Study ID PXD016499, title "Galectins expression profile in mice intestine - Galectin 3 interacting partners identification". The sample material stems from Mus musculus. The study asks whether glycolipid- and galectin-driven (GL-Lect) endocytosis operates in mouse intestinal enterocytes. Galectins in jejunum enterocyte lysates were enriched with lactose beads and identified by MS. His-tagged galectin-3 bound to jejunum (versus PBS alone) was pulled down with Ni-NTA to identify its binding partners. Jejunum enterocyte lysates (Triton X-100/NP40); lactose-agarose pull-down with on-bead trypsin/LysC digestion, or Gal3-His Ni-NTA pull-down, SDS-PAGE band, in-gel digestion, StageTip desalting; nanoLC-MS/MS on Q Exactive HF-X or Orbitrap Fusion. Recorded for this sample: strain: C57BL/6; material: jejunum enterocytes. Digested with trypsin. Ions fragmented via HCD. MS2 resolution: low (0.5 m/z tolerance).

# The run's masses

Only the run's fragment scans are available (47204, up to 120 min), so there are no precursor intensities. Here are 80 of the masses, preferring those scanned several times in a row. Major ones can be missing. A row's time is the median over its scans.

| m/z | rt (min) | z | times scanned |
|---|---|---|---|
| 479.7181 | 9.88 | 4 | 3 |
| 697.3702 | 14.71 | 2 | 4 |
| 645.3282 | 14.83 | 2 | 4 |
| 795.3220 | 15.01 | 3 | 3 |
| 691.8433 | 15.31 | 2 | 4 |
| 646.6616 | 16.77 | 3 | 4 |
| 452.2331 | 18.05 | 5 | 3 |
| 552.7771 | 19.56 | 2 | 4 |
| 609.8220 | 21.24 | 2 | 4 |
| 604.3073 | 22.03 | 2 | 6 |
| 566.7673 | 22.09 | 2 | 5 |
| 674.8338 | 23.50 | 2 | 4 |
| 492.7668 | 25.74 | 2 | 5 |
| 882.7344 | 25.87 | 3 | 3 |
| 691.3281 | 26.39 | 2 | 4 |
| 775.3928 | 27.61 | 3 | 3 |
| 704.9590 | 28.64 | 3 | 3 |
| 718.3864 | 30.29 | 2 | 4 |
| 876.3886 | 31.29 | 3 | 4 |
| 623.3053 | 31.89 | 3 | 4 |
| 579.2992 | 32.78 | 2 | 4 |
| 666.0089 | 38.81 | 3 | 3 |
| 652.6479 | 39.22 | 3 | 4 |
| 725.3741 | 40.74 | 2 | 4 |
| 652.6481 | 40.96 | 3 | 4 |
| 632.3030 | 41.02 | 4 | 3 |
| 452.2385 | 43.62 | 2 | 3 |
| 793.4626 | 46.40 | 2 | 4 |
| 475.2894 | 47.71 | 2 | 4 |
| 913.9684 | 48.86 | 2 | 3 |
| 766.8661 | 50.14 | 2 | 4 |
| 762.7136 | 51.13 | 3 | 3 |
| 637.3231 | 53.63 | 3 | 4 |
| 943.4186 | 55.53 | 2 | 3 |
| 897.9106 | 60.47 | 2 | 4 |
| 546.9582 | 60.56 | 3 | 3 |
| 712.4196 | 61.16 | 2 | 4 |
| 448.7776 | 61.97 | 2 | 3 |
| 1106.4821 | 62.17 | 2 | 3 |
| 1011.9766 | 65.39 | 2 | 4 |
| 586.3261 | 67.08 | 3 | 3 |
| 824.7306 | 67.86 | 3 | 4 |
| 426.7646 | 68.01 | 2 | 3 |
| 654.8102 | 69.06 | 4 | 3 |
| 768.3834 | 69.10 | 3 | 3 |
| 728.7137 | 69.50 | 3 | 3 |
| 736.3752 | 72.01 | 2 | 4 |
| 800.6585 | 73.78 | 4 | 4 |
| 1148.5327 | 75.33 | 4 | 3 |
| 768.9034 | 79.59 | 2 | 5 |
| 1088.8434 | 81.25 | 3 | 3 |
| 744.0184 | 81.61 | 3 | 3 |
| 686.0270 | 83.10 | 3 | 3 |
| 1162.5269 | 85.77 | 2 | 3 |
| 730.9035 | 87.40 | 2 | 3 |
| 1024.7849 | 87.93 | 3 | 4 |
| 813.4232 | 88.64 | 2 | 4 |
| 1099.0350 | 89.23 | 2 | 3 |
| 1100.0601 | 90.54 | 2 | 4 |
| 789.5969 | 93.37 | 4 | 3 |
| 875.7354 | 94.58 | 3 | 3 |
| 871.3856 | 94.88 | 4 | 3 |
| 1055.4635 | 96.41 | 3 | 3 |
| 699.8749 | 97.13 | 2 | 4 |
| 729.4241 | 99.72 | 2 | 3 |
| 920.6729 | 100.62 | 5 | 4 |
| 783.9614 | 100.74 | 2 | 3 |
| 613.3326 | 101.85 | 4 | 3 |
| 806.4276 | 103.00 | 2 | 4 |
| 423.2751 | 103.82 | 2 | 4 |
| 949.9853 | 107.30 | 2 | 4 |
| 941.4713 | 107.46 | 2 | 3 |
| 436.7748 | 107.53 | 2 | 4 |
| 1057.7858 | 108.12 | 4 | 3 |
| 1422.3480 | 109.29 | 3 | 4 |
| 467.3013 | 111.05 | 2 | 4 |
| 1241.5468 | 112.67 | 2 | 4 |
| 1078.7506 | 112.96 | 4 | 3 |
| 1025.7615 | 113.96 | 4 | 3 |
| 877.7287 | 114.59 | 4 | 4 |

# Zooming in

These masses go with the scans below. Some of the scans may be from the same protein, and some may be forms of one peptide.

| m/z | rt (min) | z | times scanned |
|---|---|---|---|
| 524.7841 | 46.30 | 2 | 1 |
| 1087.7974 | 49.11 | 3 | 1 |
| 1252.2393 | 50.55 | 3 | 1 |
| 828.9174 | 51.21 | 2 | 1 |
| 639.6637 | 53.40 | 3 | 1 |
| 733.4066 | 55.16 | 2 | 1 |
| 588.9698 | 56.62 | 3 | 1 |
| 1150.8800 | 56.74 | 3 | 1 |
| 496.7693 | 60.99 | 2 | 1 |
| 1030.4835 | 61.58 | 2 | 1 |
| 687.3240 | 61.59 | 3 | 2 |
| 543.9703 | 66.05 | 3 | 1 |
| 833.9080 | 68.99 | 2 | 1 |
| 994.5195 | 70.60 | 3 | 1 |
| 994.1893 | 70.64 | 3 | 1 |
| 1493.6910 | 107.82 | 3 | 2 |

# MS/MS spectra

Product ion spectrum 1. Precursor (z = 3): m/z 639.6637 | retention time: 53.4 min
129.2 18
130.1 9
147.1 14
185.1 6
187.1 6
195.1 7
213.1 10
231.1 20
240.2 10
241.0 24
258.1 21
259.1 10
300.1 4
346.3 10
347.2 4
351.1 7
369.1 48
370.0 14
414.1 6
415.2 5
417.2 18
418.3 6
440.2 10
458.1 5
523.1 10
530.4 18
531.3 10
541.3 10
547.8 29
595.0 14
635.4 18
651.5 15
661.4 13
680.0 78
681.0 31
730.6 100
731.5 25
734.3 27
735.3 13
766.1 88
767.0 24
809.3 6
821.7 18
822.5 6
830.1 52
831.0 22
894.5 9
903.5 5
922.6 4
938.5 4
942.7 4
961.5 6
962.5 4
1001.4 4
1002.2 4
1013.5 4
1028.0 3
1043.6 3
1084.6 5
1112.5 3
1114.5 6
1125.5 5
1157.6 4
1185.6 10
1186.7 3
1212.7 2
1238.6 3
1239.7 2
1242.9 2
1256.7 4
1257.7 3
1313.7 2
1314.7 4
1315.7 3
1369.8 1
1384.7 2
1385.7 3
Shortlist:
1. EEQATGLEREIMIAAQK, probability 99%
Source protein: Cytochrome c oxidase subunit 5B, mitochondrial (Cox5b, P19536)
Ion assignments: y(13)^2+ at 730.6, y(14)^2+ at 766.1, y(12)^2+ at 680.0, y(15)^2+ at 830.1, b(3)-18 at 369.1, b(2)-18 at 241.0, y(2)-17 at 258.1, a(2) at 231.1, b(15)^2+ or y(15)-17^2+ at 821.7, y(1)-18 at 129.2, y(4) at 417.2, y(5) at 530.4, y(11)^2+ at 651.5, y(1) at 147.1, y(10)^2+ at 595.0, b(3)-18 M+1 at 370.0, y(6) at 661.4, y(3) at 346.3, b(4)-18 at 440.2, b(5)-18 at 541.3, y(16)^2+ at 894.5, y(4) M+1 at 418.3, b(4) at 458.1, b(10)-18 at 1125.5, y(8) at 903.5, b(11) at 1256.7, b(11) M+1 at 1257.7, b(11)-18 at 1238.6, b(11)-18 M+1 at 1239.7

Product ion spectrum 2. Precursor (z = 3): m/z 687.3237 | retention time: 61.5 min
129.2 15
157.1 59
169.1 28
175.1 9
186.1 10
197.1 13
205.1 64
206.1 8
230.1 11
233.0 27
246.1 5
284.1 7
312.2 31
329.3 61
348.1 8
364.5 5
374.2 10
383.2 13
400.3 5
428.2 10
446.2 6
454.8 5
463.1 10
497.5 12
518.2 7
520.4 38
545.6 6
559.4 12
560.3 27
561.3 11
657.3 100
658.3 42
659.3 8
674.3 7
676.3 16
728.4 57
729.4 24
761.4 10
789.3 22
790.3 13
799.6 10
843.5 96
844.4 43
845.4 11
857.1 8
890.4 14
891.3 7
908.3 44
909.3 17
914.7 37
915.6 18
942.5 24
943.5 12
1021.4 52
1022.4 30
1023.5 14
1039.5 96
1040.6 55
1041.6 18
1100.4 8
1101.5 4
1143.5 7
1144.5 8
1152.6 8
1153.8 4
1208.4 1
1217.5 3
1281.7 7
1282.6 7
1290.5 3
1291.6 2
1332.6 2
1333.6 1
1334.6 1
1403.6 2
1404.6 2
Shortlist:
1. TMDDMGKEIPVDAPWQAR, probability 99%
Source protein: Amine oxidase [flavin-containing] A (Maoa, Q64133)
Ion assignments: y(5) at 657.3, y(9) at 1039.5, y(7) at 843.5, a(2) at 205.1, y(5)^2+ at 329.3, y(1)-18 at 157.1, y(6) at 728.4, y(9) M+1 at 1040.6, b(9) at 1021.4, b(8) at 908.3, y(7) M+1 at 844.4, y(5) M+1 at 658.3, y(9)^2+ at 520.4, y(16)^2+ at 914.7, b(9) M+1 at 1022.4, b(2) at 233.0, y(4) at 560.3, y(6) M+1 at 729.4, y(8) at 942.5, b(8) M+1 at 909.3, b(8)-18 at 890.4, y(4) M+1 at 561.3, y(14)^2+ at 799.6, b(7)-18 at 761.4, b(4) at 463.1, y(3) at 374.2, y(1) at 175.1, b(3) at 348.1, y(15)^2+ at 857.1, b(10)-18 at 1100.4, y(10) at 1152.6, y(11) at 1281.7, y(2) at 246.1, b(8)^2+ at 454.8, b(11) at 1217.5, b(12) at 1332.6, b(13) at 1403.6, b(13) M+1 at 1404.6, b(12) M+1 at 1333.6

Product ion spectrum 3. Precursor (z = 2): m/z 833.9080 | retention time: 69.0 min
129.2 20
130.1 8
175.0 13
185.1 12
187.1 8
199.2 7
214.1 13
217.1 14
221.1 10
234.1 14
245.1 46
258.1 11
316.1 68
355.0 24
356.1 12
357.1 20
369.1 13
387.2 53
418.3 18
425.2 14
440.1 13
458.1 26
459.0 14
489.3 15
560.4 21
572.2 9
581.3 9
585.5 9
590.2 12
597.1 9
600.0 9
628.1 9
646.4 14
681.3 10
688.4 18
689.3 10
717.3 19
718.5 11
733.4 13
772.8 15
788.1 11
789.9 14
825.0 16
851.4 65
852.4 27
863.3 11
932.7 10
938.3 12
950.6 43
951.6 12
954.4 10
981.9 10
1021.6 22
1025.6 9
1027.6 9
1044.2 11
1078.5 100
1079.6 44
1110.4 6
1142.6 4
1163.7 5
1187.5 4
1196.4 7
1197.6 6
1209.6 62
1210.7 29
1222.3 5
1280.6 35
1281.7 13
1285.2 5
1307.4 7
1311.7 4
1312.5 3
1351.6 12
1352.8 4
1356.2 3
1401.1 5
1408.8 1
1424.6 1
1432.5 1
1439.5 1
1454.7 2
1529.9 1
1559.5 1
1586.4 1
Shortlist:
1. DEAAAMGAVYQAAALSK, probability 99%
Source protein: Hypoxia up-regulated protein 1 (Hyou1, Q9JKR6)
Ion assignments: y(11) at 1078.5, b(3) at 316.1, y(8) at 851.4, y(12) at 1209.6, b(4) at 387.2, b(2) at 245.1, y(11) M+1 at 1079.6, y(9) at 950.6, y(13) at 1280.6, y(12) M+1 at 1210.7, y(8) M+1 at 852.4, b(5) at 458.1, y(10) at 1021.6, y(6) at 560.4, y(1)-18 at 129.2, b(8) at 717.3, y(4) at 418.3, y(7) at 688.4, precursor-18^2+ at 825.0, y(5) at 489.3, b(7) at 646.4, a(2) or y(2)-17 at 217.1, y(2) at 234.1, b(5)-18 at 440.1, b(4)-18 at 369.1, y(13) M+1 at 1281.7, y(14) at 1351.6, y(9) M+1 at 951.6, b(6)-17 at 572.2, b(7)-18 at 628.1, y(14) M+1 at 1352.8

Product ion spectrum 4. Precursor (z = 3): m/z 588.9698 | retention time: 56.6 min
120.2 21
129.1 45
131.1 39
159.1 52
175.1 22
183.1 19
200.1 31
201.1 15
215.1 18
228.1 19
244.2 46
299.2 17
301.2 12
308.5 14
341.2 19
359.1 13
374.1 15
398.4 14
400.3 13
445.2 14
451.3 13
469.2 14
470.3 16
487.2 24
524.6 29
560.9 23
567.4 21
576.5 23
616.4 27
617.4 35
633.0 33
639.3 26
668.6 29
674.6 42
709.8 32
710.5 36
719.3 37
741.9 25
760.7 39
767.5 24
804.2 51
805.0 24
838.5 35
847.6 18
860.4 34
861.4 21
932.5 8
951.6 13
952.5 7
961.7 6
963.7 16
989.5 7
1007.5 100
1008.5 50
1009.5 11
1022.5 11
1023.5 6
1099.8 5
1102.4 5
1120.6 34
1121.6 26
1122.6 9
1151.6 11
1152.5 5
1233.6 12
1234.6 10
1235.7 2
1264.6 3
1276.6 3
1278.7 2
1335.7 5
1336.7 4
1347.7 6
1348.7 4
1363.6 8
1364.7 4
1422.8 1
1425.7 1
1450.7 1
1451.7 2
Shortlist:
1. ASSTANLIFEDCRIPK, probability 90%
Source protein: Short-chain specific acyl-CoA dehydrogenase, mitochondrial (Acads, Q07417)
Ion assignments: y(8) at 1007.5, b(2) at 159.1, y(14)^2+ at 804.2, y(8) M+1 at 1008.5, y(2) at 244.2, y(1)-18 at 129.1, y(11)^2+ at 674.6, a(2) at 131.1, y(13)^2+ at 760.7, y(15)-18^2+ at 838.5, y(10)^2+ at 617.4, y(7) at 860.4, y(9) at 1120.6, y(12)^2+ at 709.8, y(5) at 616.4, y(9) M+1 at 1121.6, y(9)^2+ at 560.9, y(7) M+1 at 861.4, imm F at 120.2, b(3)-18 at 228.1, y(15)^2+ at 847.6, y(10) at 1233.6, y(10) M+1 at 1234.6, y(8)-18 at 989.5, y(11) at 1347.7, y(11) M+1 at 1348.7

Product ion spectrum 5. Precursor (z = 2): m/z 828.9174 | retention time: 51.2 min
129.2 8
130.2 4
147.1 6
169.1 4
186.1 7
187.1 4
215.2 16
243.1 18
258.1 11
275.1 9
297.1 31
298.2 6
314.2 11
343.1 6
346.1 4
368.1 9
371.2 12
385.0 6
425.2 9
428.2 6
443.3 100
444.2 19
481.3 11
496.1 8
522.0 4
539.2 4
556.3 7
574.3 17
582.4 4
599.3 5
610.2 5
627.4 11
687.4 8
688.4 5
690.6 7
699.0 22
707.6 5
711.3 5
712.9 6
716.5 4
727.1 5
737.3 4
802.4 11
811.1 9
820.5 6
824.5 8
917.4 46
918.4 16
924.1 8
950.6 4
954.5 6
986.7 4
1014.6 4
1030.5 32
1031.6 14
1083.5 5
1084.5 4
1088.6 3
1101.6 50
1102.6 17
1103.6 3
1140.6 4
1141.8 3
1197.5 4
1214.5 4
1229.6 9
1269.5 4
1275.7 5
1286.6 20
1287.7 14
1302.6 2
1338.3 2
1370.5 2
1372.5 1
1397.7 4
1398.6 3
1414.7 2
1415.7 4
Shortlist:
1. LEQGQAIDDLMPAQK, probability 99%
Source protein: Creatine kinase B-type (Ckb, Q04447)
Ion assignments: y(4) at 443.3, y(10) at 1101.6, y(8) at 917.4, y(9) at 1030.5, y(13)-18^2+ at 699.0, y(12) at 1286.6, y(4) M+1 at 444.2, b(2) at 243.1, y(5) at 574.3, y(10) M+1 at 1102.6, a(2) at 215.2, y(8) M+1 at 918.4, y(9) M+1 at 1031.6, y(12) M+1 at 1287.7, b(3) at 371.2, y(7) at 802.4, y(2)-17 at 258.1, b(6) at 627.4, y(2) at 275.1, y(11) at 1229.6, y(4)-18 at 425.2, y(6) at 687.4, a(3) at 343.1, b(4) at 428.2, y(1) at 147.1, b(6)-17 at 610.2, a(6) at 599.3, b(11)-17 at 1197.5, b(11) at 1214.5, y(12)-17 at 1269.5, y(13)-17 at 1397.7, y(3) at 346.1, b(5)-17 at 539.2, y(13)-17 M+1 at 1398.6, y(13) at 1414.7

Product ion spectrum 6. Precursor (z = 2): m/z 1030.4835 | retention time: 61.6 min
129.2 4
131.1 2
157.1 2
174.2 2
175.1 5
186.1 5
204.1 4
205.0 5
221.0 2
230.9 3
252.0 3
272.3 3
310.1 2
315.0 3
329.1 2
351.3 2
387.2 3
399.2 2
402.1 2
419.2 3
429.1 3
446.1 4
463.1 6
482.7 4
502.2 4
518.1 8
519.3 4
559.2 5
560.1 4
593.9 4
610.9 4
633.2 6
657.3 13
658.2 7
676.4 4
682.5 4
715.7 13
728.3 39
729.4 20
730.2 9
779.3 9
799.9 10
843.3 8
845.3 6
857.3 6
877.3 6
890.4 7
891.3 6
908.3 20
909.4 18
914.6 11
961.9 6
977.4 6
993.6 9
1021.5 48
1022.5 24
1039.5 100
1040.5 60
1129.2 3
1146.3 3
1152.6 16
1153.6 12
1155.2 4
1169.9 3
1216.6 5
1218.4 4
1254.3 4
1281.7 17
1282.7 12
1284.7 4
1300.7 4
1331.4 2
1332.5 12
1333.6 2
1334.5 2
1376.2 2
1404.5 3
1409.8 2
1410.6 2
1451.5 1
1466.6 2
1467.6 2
The same neutral mass as scan 2, in a different charge state and at about the same time. Shared peaks include that scan's y(5), y(6), y(7), y(9), y(10), y(11), y(14)^2+ and y(16)^2+.
Shortlist:
1. TMDDMGKEIPVDAPWQAR, probability 99%
Source protein: Amine oxidase [flavin-containing] A (Maoa, Q64133)
Ion assignments: y(9) at 1039.5, y(9) M+1 at 1040.5, precursor-18^2+ at 1021.5, y(6) at 728.3, y(6) M+1 at 729.4, b(8) at 908.3, y(11) at 1281.7, y(10) at 1152.6, y(5) at 657.3, b(12) at 1332.5, y(10) M+1 at 1153.6, y(11) M+1 at 1282.7, y(16)^2+ at 914.6, y(14)^2+ at 799.9, b(7) at 779.3, y(7) at 843.3, b(8)-18 at 890.4, y(5) M+1 at 658.2, b(4) at 463.1, b(6)-18 at 633.2, y(1) at 175.1, a(2) at 205.0, b(4)-17 at 446.1, b(12) M+1 at 1333.6, y(1)-18 at 157.1

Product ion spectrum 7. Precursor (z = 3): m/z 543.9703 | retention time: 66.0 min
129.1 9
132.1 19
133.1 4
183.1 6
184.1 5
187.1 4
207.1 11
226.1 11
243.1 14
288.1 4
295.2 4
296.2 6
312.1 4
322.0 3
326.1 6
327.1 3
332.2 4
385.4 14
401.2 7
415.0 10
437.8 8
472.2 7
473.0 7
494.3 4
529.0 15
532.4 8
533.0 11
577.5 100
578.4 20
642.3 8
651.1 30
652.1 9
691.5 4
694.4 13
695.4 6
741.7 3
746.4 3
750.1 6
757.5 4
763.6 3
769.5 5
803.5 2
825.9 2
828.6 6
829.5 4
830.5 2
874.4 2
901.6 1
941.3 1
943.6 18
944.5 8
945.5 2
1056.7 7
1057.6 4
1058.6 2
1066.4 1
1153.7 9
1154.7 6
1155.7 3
Shortlist:
1. NQSFPLDADKILLR, probability 99%
Source protein: Phospholipid-transporting ATPase IC (Atp8b1, Q148W0)
Ion assignments: y(10)^2+ at 577.5, y(11)^2+ at 651.1, y(8) at 943.6, y(9)^2+ at 529.0, b(2) at 243.1, y(10)^3+ at 385.4, y(12)^2+ at 694.4, b(2)-17 at 226.1, y(7)^2+ at 415.0, y(10) at 1153.7, y(8) M+1 at 944.5, y(3) at 401.2, y(9) at 1056.7, y(10) M+1 at 1154.7, y(7) at 828.6, y(9) M+1 at 1057.6, y(2) at 288.1, y(6) at 757.5, b(3)-18 at 312.1

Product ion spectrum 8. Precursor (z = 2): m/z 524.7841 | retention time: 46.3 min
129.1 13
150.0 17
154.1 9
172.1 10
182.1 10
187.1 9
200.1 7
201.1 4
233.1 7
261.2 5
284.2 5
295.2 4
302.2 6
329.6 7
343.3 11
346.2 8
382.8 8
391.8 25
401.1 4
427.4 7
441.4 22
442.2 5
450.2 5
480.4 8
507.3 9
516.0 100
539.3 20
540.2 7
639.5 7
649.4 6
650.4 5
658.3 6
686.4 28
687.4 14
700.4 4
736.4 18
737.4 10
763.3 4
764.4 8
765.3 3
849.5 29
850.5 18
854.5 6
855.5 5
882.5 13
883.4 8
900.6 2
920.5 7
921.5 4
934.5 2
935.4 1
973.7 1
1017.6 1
Shortlist:
1. QALSRFPVM, probability 99%
Source protein: Sorting nexin-9 (Snx9, Q91VH2)
Ion assignments: precursor-18^2+ at 516.0, y(7) at 849.5, b(6)-17 at 686.4, b(5)-17 at 539.3, y(7) M+1 at 850.5, y(6) at 736.4, y(1) at 150.0, b(6)-17 M+1 at 687.4, b(8)-17 at 882.5, y(6) M+1 at 737.4, a(2) at 172.1, b(2)-18 at 182.1, b(8)-17 M+1 at 883.4, y(3) at 346.2, b(2) at 200.1, y(8) at 920.5, b(5)-17 M+1 at 540.2, y(5) at 649.4, b(3)-18 at 295.2, y(8) M+1 at 921.5

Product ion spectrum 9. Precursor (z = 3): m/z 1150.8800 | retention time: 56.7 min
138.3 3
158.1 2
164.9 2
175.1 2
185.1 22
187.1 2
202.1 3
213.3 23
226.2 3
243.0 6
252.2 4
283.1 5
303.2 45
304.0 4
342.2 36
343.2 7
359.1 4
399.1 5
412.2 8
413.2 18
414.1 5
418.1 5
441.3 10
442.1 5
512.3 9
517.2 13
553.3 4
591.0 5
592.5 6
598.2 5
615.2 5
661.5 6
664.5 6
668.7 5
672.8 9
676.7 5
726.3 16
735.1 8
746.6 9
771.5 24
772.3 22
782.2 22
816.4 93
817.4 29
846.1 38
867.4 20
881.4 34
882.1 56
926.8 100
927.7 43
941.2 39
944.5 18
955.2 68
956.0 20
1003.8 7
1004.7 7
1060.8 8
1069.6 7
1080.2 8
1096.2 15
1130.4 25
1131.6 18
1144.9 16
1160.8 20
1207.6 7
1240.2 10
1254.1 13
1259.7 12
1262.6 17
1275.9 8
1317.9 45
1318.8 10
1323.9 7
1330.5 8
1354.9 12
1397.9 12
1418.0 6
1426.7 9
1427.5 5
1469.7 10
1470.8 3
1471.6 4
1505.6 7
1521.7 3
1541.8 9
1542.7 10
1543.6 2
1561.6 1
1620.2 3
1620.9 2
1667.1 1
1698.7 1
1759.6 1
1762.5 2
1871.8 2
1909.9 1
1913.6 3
Shortlist:
1. VLEVASGSGQHAAHFAQAFPNAEWQPSDVDQR with an M+1 precursor, probability 40%
2. VLEVASGSGQHAAHFAQ[+0.9840]AFPNAEWQPSDVDQR, probability 40%
3. VLEVASGSGQHAAHFAQAFPN[+0.9840]AEWQPSDVDQR, probability 5%
Source protein: Methyltransferase-like 26 (Mettl26, Q9DCS2)
Ion assignments under the best match: y(7) at 816.4, b(19)^2+ at 955.2, b(25)^2+ at 1317.9, y(2) at 303.2, b(17)^2+ at 846.1, b(3) at 342.2, b(18)^2+ at 881.4, y(7) M+1 at 817.4, y(9) at 1130.4, y(13)^2+ at 771.5, b(2) at 213.3, a(2) at 185.1, b(16)^2+ at 782.2, b(23)^2+ at 1160.8, y(9) M+1 at 1131.6, y(8) at 944.5, a(4) at 413.2, precursor-18^3+ at 1144.9, b(22)^2+ at 1096.2, b(24)^2+ at 1254.1, y(4) at 517.2, y(10) at 1259.7, y(25)^2+ at 1397.9, b(4) at 441.3, y(27)^2+ at 1469.7, y(13) M+1 at 1542.7, b(5) at 512.3, b(14)^2+ at 672.8, b(15)^2+ at 746.6, y(13) at 1541.8, y(11) at 1330.5, b(13) at 1207.6, y(3) at 418.1, y(1) at 175.1

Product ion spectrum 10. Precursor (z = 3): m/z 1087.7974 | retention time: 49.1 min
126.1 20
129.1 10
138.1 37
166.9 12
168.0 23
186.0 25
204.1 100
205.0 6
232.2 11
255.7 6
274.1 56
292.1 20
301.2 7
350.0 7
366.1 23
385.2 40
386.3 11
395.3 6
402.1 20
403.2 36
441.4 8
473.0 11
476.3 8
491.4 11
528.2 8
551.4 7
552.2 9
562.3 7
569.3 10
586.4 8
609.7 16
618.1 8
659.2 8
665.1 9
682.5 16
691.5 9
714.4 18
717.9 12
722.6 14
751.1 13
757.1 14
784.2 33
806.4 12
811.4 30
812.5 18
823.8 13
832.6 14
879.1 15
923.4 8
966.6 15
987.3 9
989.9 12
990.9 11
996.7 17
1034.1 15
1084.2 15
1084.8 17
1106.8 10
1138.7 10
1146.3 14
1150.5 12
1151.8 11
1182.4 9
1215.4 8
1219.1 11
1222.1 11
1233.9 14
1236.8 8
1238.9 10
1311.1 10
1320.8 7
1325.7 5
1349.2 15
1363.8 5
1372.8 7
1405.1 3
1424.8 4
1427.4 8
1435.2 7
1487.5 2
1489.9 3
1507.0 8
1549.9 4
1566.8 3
Shortlist: unidentified

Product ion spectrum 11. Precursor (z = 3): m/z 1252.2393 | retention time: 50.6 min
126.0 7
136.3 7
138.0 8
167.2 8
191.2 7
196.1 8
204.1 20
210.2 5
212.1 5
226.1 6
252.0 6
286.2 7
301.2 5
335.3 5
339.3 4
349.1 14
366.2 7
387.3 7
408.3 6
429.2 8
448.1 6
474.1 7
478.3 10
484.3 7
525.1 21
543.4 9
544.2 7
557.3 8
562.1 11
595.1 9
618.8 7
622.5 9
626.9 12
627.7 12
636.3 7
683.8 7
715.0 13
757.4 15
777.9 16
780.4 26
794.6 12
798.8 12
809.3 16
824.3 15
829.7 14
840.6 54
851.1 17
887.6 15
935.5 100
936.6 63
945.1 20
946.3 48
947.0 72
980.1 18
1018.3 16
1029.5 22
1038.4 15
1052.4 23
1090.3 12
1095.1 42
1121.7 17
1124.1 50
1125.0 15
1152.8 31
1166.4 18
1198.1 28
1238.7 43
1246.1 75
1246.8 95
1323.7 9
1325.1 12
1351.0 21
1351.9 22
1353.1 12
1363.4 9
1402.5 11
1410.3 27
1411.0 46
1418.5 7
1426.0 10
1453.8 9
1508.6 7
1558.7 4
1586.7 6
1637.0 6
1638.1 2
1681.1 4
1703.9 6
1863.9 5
Shortlist:
1. HGGYQPSDEHKTDLNPDNLQGGDDLDPNYVLSSR with an M+1 precursor, probability 75%
2. HGGYQPSDEHKTDLNPDNLQGGDDLDPN[+0.9840]YVLSSR, probability 5%
Source protein: Creatine kinase B-type (Ckb, Q04447), if the peptide is right
Ion assignments under the best match: y(8) at 935.5, precursor-18^3+ at 1246.1, y(8) M+1 at 936.6, b(15)^2+ at 840.6, b(20)^2+ at 1124.1, b(17)^2+ at 946.3, b(23)^2+ at 1238.7, y(20)^2+ at 1095.1, b(21)^2+ at 1152.8, b(26)^2+ at 1410.3, b(5)-18 at 525.1, y(19)^2+ at 1038.4, b(8)-18 at 824.3, y(3) at 349.1, b(10)-18 at 1090.3, b(5) or y(5)-18 at 543.4, y(24)^2+ at 1323.7, a(2) at 167.2, b(11)^2+ at 618.8, imm Y at 136.3, b(3) at 252.0

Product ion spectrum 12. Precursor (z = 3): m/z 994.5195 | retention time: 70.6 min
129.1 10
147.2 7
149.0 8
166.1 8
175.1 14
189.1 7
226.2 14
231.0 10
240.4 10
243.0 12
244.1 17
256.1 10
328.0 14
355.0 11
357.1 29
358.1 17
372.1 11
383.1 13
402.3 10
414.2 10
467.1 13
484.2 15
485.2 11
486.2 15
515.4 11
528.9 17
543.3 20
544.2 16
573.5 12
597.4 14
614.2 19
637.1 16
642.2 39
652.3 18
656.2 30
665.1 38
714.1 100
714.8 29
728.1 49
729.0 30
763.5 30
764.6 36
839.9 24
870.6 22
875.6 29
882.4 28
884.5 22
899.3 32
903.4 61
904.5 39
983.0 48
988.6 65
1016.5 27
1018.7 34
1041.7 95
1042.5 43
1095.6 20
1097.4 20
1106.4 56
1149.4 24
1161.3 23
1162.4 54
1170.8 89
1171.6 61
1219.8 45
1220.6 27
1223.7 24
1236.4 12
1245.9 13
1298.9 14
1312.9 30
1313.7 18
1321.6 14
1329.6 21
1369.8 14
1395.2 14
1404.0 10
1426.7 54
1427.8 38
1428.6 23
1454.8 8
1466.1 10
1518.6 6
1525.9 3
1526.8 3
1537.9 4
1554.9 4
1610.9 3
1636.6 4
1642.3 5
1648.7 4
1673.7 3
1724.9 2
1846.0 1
Shortlist:
1. KDIWVQEPESKDVPALEITHTFLER with an M+1 precursor, probability 99%
Source protein: Amine oxidase [flavin-containing] A (Maoa, Q64133)
Ion assignments: y(12)^2+ at 714.1, y(18)^2+ at 1041.7, y(7) at 903.4, y(19)^2+ at 1106.4, y(12) or y(24)^2+ at 1426.7, b(12)^2+ at 728.1, b(17)^2+ at 983.0, y(21)^2+ at 1219.8, b(5) at 642.2, y(7) M+1 at 904.5, y(5) at 665.1, b(7) at 899.3, y(13)^2+ at 763.5, y(22)^2+ at 1312.9, y(22)^3+ at 875.6, b(3) at 357.1, b(7)-17 at 882.4, y(8) at 1016.5, y(11) at 1329.6, b(4) at 543.3, a(5) at 614.2, b(2) at 244.1, b(2)-18 at 226.2, y(1) at 175.1, y(9)^2+ at 573.5, b(24)^2+ at 1404.0, b(13) at 1554.9, y(13) at 1525.9, y(13) M+1 at 1526.8

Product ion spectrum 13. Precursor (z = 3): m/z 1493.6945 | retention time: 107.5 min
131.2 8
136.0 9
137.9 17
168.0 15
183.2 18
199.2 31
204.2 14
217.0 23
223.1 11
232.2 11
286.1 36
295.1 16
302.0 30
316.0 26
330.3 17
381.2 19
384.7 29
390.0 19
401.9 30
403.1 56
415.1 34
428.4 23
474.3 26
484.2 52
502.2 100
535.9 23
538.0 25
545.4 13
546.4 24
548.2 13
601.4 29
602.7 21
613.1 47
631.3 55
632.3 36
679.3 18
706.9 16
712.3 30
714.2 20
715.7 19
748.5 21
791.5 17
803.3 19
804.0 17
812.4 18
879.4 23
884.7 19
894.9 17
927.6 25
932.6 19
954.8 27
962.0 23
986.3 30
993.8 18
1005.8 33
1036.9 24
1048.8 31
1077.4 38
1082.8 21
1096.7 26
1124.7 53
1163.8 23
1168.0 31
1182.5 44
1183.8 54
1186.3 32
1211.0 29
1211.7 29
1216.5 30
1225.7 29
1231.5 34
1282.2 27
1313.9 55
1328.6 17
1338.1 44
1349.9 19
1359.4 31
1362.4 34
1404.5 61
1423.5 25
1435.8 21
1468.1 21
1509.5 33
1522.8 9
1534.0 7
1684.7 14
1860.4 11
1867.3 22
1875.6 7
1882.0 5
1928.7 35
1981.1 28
Shortlist: unassigned

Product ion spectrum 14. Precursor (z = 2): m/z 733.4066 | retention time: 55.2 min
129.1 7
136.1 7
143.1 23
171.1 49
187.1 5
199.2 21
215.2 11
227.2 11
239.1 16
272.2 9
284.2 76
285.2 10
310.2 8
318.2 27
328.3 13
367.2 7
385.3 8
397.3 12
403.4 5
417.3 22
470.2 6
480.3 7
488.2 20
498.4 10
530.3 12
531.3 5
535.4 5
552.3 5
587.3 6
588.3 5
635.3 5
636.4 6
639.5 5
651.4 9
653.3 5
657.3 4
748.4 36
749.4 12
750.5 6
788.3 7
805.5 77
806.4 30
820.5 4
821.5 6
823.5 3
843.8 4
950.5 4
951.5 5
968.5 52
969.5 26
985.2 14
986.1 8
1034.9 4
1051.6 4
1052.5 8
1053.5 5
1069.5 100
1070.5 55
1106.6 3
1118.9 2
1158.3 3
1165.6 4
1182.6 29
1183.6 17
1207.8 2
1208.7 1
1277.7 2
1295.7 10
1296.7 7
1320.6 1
Shortlist:
1. AVLITYGPYAVNGK, probability 99%
Source protein: Methyltransferase-like 26 (Mettl26, Q9DCS2)
Ion assignments: y(10) at 1069.5, y(8) at 805.5, b(3) at 284.2, y(10) M+1 at 1070.5, y(9) at 968.5, b(2) at 171.1, y(7) at 748.4, y(8) M+1 at 806.4, y(11) at 1182.6, y(3) at 318.2, y(9) M+1 at 969.5, a(2) at 143.1, y(4) at 417.3, y(5) at 488.2, y(11) M+1 at 1183.6, y(7) M+1 at 749.4, b(4) at 397.3, b(5) at 498.4, y(12) at 1295.7, y(6) at 651.4, y(10)-17 at 1052.5, y(12) M+1 at 1296.7, y(8)-17 at 788.3, imm Y at 136.1, y(1)-18 at 129.1, b(5)-18 at 480.3, y(8)^2+ at 403.4, y(2)-17 at 187.1, y(9)-17 at 951.5, y(10)^2+ at 535.4, y(10)-17 M+1 at 1053.5, y(10)-18 at 1051.6, y(11)-17 at 1165.6, y(12)-18 at 1277.7

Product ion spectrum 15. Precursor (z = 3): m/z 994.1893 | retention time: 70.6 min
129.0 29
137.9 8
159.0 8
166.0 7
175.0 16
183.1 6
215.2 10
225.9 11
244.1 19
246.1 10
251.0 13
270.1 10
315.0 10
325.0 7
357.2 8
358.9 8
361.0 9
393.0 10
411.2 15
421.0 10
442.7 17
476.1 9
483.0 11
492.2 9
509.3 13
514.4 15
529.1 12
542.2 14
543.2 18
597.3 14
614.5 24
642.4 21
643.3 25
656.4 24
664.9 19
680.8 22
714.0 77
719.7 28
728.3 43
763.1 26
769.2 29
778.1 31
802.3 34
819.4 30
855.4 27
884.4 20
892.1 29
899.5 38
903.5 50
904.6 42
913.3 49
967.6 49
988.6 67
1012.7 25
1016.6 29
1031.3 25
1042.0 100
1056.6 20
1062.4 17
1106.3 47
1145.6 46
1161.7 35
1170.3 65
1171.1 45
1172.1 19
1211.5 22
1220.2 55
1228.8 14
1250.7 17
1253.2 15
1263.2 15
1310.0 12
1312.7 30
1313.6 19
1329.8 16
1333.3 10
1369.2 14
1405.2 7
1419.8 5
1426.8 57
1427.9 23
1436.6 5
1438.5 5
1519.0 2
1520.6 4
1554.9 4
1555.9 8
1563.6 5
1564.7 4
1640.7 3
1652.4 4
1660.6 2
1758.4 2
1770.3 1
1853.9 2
Shortlist:
1. KDIWVQEPESKDVPALEITHTFLER, probability 99%
Source protein: Amine oxidase [flavin-containing] A (Maoa, Q64133)
Ion assignments: y(18)^2+ at 1042.0, y(12)^2+ at 714.0, precursor-18^3+ at 988.6, y(20)^2+ at 1170.3, y(12) or y(24)^2+ at 1426.8, y(7) at 903.5, y(23)^3+ at 913.3, y(19)^2+ at 1106.3, y(9) at 1145.6, b(12)^2+ at 728.3, b(7) at 899.5, y(6) at 802.3, b(13)^2+ at 778.1, y(22)^2+ at 1312.7, y(8) at 1016.6, b(5) at 642.4, b(2) at 244.1, b(4) at 543.2, y(11) at 1329.8, y(1) at 175.0, y(23)^2+ at 1369.2, y(13)^3+ or y(8)^2+ at 509.3, imm W at 159.0, b(3) at 357.2, b(13) at 1554.9

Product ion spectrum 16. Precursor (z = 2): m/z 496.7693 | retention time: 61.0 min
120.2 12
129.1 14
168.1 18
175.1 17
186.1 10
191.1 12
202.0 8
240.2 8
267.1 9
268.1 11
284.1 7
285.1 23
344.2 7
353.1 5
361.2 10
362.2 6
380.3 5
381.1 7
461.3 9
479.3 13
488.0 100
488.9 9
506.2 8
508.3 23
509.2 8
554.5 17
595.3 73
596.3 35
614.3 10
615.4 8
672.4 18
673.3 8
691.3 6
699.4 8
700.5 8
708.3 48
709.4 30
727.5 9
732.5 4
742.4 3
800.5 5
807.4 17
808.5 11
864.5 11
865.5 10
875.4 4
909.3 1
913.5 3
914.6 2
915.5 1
Shortlist:
1. KRSLEGM[+15.9949]R, probability 98%
Source protein: Zinc finger protein 831 (Zfp831, A2ADM8)
Ion assignments: precursor-18^2+ at 488.0, y(6) at 708.3, y(4) at 508.3, b(2) at 285.1, y(1) at 175.1, y(7) at 864.5, y(3)-18 at 361.2, b(5) at 614.3, y(4) M+1 at 509.2, a(3) at 344.2, y(6)-17 at 691.3, b(7)-18 at 800.5

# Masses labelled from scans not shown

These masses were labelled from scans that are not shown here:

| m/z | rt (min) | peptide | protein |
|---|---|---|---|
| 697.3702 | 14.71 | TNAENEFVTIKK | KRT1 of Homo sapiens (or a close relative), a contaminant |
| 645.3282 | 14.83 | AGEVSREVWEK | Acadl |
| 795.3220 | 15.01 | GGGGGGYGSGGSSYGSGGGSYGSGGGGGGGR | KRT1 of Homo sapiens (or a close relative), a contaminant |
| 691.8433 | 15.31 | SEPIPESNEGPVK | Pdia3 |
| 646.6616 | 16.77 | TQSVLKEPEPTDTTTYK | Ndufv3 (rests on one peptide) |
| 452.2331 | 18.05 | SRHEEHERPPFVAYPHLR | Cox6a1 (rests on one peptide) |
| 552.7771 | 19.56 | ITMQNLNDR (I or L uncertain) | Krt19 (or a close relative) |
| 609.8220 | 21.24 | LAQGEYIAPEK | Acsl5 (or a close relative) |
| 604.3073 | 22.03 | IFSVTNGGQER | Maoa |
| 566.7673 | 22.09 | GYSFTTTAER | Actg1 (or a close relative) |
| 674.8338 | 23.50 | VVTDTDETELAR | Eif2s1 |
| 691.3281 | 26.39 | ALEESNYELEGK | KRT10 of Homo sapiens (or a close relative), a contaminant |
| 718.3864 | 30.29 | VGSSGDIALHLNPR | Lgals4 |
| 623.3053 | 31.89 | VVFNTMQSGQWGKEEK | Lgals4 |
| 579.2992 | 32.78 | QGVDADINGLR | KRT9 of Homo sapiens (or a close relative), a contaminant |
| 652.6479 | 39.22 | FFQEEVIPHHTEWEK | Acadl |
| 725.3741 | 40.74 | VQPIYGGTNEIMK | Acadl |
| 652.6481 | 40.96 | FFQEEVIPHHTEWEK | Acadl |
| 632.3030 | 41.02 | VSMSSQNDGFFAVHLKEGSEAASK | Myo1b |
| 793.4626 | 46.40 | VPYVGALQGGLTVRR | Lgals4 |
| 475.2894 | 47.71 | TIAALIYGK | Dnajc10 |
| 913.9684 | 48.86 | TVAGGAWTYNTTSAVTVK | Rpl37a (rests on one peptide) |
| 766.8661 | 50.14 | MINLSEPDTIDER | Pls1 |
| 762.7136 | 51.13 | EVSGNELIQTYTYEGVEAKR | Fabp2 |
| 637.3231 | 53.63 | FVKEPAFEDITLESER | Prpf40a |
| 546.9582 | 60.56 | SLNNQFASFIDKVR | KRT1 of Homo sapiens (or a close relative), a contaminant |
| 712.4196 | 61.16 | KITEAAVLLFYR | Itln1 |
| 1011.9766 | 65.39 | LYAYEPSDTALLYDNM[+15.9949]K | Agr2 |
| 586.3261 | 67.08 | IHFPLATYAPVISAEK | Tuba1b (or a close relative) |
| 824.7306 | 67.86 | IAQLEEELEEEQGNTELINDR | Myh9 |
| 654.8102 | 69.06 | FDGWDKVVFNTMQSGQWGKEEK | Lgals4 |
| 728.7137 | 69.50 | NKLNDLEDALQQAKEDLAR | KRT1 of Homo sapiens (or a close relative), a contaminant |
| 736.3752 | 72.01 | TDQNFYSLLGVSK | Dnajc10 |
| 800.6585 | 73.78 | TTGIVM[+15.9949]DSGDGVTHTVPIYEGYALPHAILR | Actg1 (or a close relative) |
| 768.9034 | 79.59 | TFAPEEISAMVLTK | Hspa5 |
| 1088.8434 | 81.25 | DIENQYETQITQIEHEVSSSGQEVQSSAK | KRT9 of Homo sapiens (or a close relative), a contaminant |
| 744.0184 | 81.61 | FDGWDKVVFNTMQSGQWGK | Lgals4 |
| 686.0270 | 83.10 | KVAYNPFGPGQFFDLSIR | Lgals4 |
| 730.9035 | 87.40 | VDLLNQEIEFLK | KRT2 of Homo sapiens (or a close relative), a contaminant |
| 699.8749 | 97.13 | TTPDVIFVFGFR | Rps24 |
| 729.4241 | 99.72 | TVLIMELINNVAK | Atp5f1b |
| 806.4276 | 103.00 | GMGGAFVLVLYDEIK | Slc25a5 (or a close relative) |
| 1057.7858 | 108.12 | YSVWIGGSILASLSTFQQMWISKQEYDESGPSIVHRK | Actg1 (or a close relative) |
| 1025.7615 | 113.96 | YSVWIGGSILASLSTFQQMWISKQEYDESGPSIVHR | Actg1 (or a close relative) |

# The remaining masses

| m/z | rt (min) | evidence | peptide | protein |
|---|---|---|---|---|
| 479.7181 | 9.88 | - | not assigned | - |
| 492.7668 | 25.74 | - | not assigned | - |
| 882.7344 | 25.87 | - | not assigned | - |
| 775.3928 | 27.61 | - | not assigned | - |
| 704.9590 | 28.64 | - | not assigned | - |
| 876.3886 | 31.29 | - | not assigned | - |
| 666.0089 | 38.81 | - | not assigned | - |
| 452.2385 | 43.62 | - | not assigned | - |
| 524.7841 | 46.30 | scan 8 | QALSRFPVM | Snx9 |
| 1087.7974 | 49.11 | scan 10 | not assigned | - |
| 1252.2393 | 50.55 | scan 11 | HGGYQPSDEHKTDLNPDNLQGGDDLDPNYVLSSR with an M+1 precursor (uncertain) | Ckb, if the peptide is right |
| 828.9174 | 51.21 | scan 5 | LEQGQAIDDLMPAQK | Ckb |
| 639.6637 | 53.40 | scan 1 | EEQATGLEREIMIAAQK | Cox5b |
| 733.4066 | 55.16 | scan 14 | AVLITYGPYAVNGK | Mettl26 |
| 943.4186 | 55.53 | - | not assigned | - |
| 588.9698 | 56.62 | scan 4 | ASSTANLIFEDCRIPK | Acads |
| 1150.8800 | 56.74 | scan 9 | VLEVASGSGQHAAHFAQAFPNAEWQPSDVDQR with an M+1 precursor (modification uncertain) | Mettl26 |
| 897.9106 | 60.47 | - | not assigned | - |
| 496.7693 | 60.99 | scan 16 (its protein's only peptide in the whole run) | KRSLEGM[+15.9949]R | Zfp831 (rests on one peptide) |
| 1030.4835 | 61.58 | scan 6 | TMDDMGKEIPVDAPWQAR | Maoa |
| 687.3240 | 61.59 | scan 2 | TMDDMGKEIPVDAPWQAR | Maoa |
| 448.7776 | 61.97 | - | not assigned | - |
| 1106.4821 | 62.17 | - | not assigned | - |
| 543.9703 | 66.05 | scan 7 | NQSFPLDADKILLR | Atp8b1 |
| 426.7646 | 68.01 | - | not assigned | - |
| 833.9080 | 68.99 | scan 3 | DEAAAMGAVYQAAALSK | Hyou1 |
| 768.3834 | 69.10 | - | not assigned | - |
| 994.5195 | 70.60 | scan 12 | KDIWVQEPESKDVPALEITHTFLER with an M+1 precursor | Maoa |
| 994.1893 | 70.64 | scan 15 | KDIWVQEPESKDVPALEITHTFLER | Maoa |
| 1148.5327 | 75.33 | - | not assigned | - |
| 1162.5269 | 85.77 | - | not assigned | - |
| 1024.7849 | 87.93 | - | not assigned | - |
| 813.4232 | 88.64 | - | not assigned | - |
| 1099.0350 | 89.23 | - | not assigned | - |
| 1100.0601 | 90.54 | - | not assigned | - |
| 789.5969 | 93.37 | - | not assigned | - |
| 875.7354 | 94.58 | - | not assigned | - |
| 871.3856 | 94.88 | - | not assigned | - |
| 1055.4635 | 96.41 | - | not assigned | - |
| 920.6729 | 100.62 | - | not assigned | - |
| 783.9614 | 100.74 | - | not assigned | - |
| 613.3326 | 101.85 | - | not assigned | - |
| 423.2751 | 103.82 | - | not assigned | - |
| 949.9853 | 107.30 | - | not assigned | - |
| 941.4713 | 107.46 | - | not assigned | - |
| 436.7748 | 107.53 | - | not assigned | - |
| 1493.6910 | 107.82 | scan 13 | not assigned | - |
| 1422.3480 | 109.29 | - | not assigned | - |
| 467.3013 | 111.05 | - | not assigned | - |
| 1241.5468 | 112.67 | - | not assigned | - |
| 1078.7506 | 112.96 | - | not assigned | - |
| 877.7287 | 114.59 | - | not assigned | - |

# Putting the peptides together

- Scans 2, 6, 12 and 15: 2 peptides of Amine oxidase [flavin-containing] A (Maoa, Q64133). These scans cover residues 130-147 and 469-493 of its 526 residues.
- Scans 9 and 14: 2 peptides of Methyltransferase-like 26 (Mettl26, Q9DCS2). These scans cover residues 31-62 and 134-147 of its 204 residues.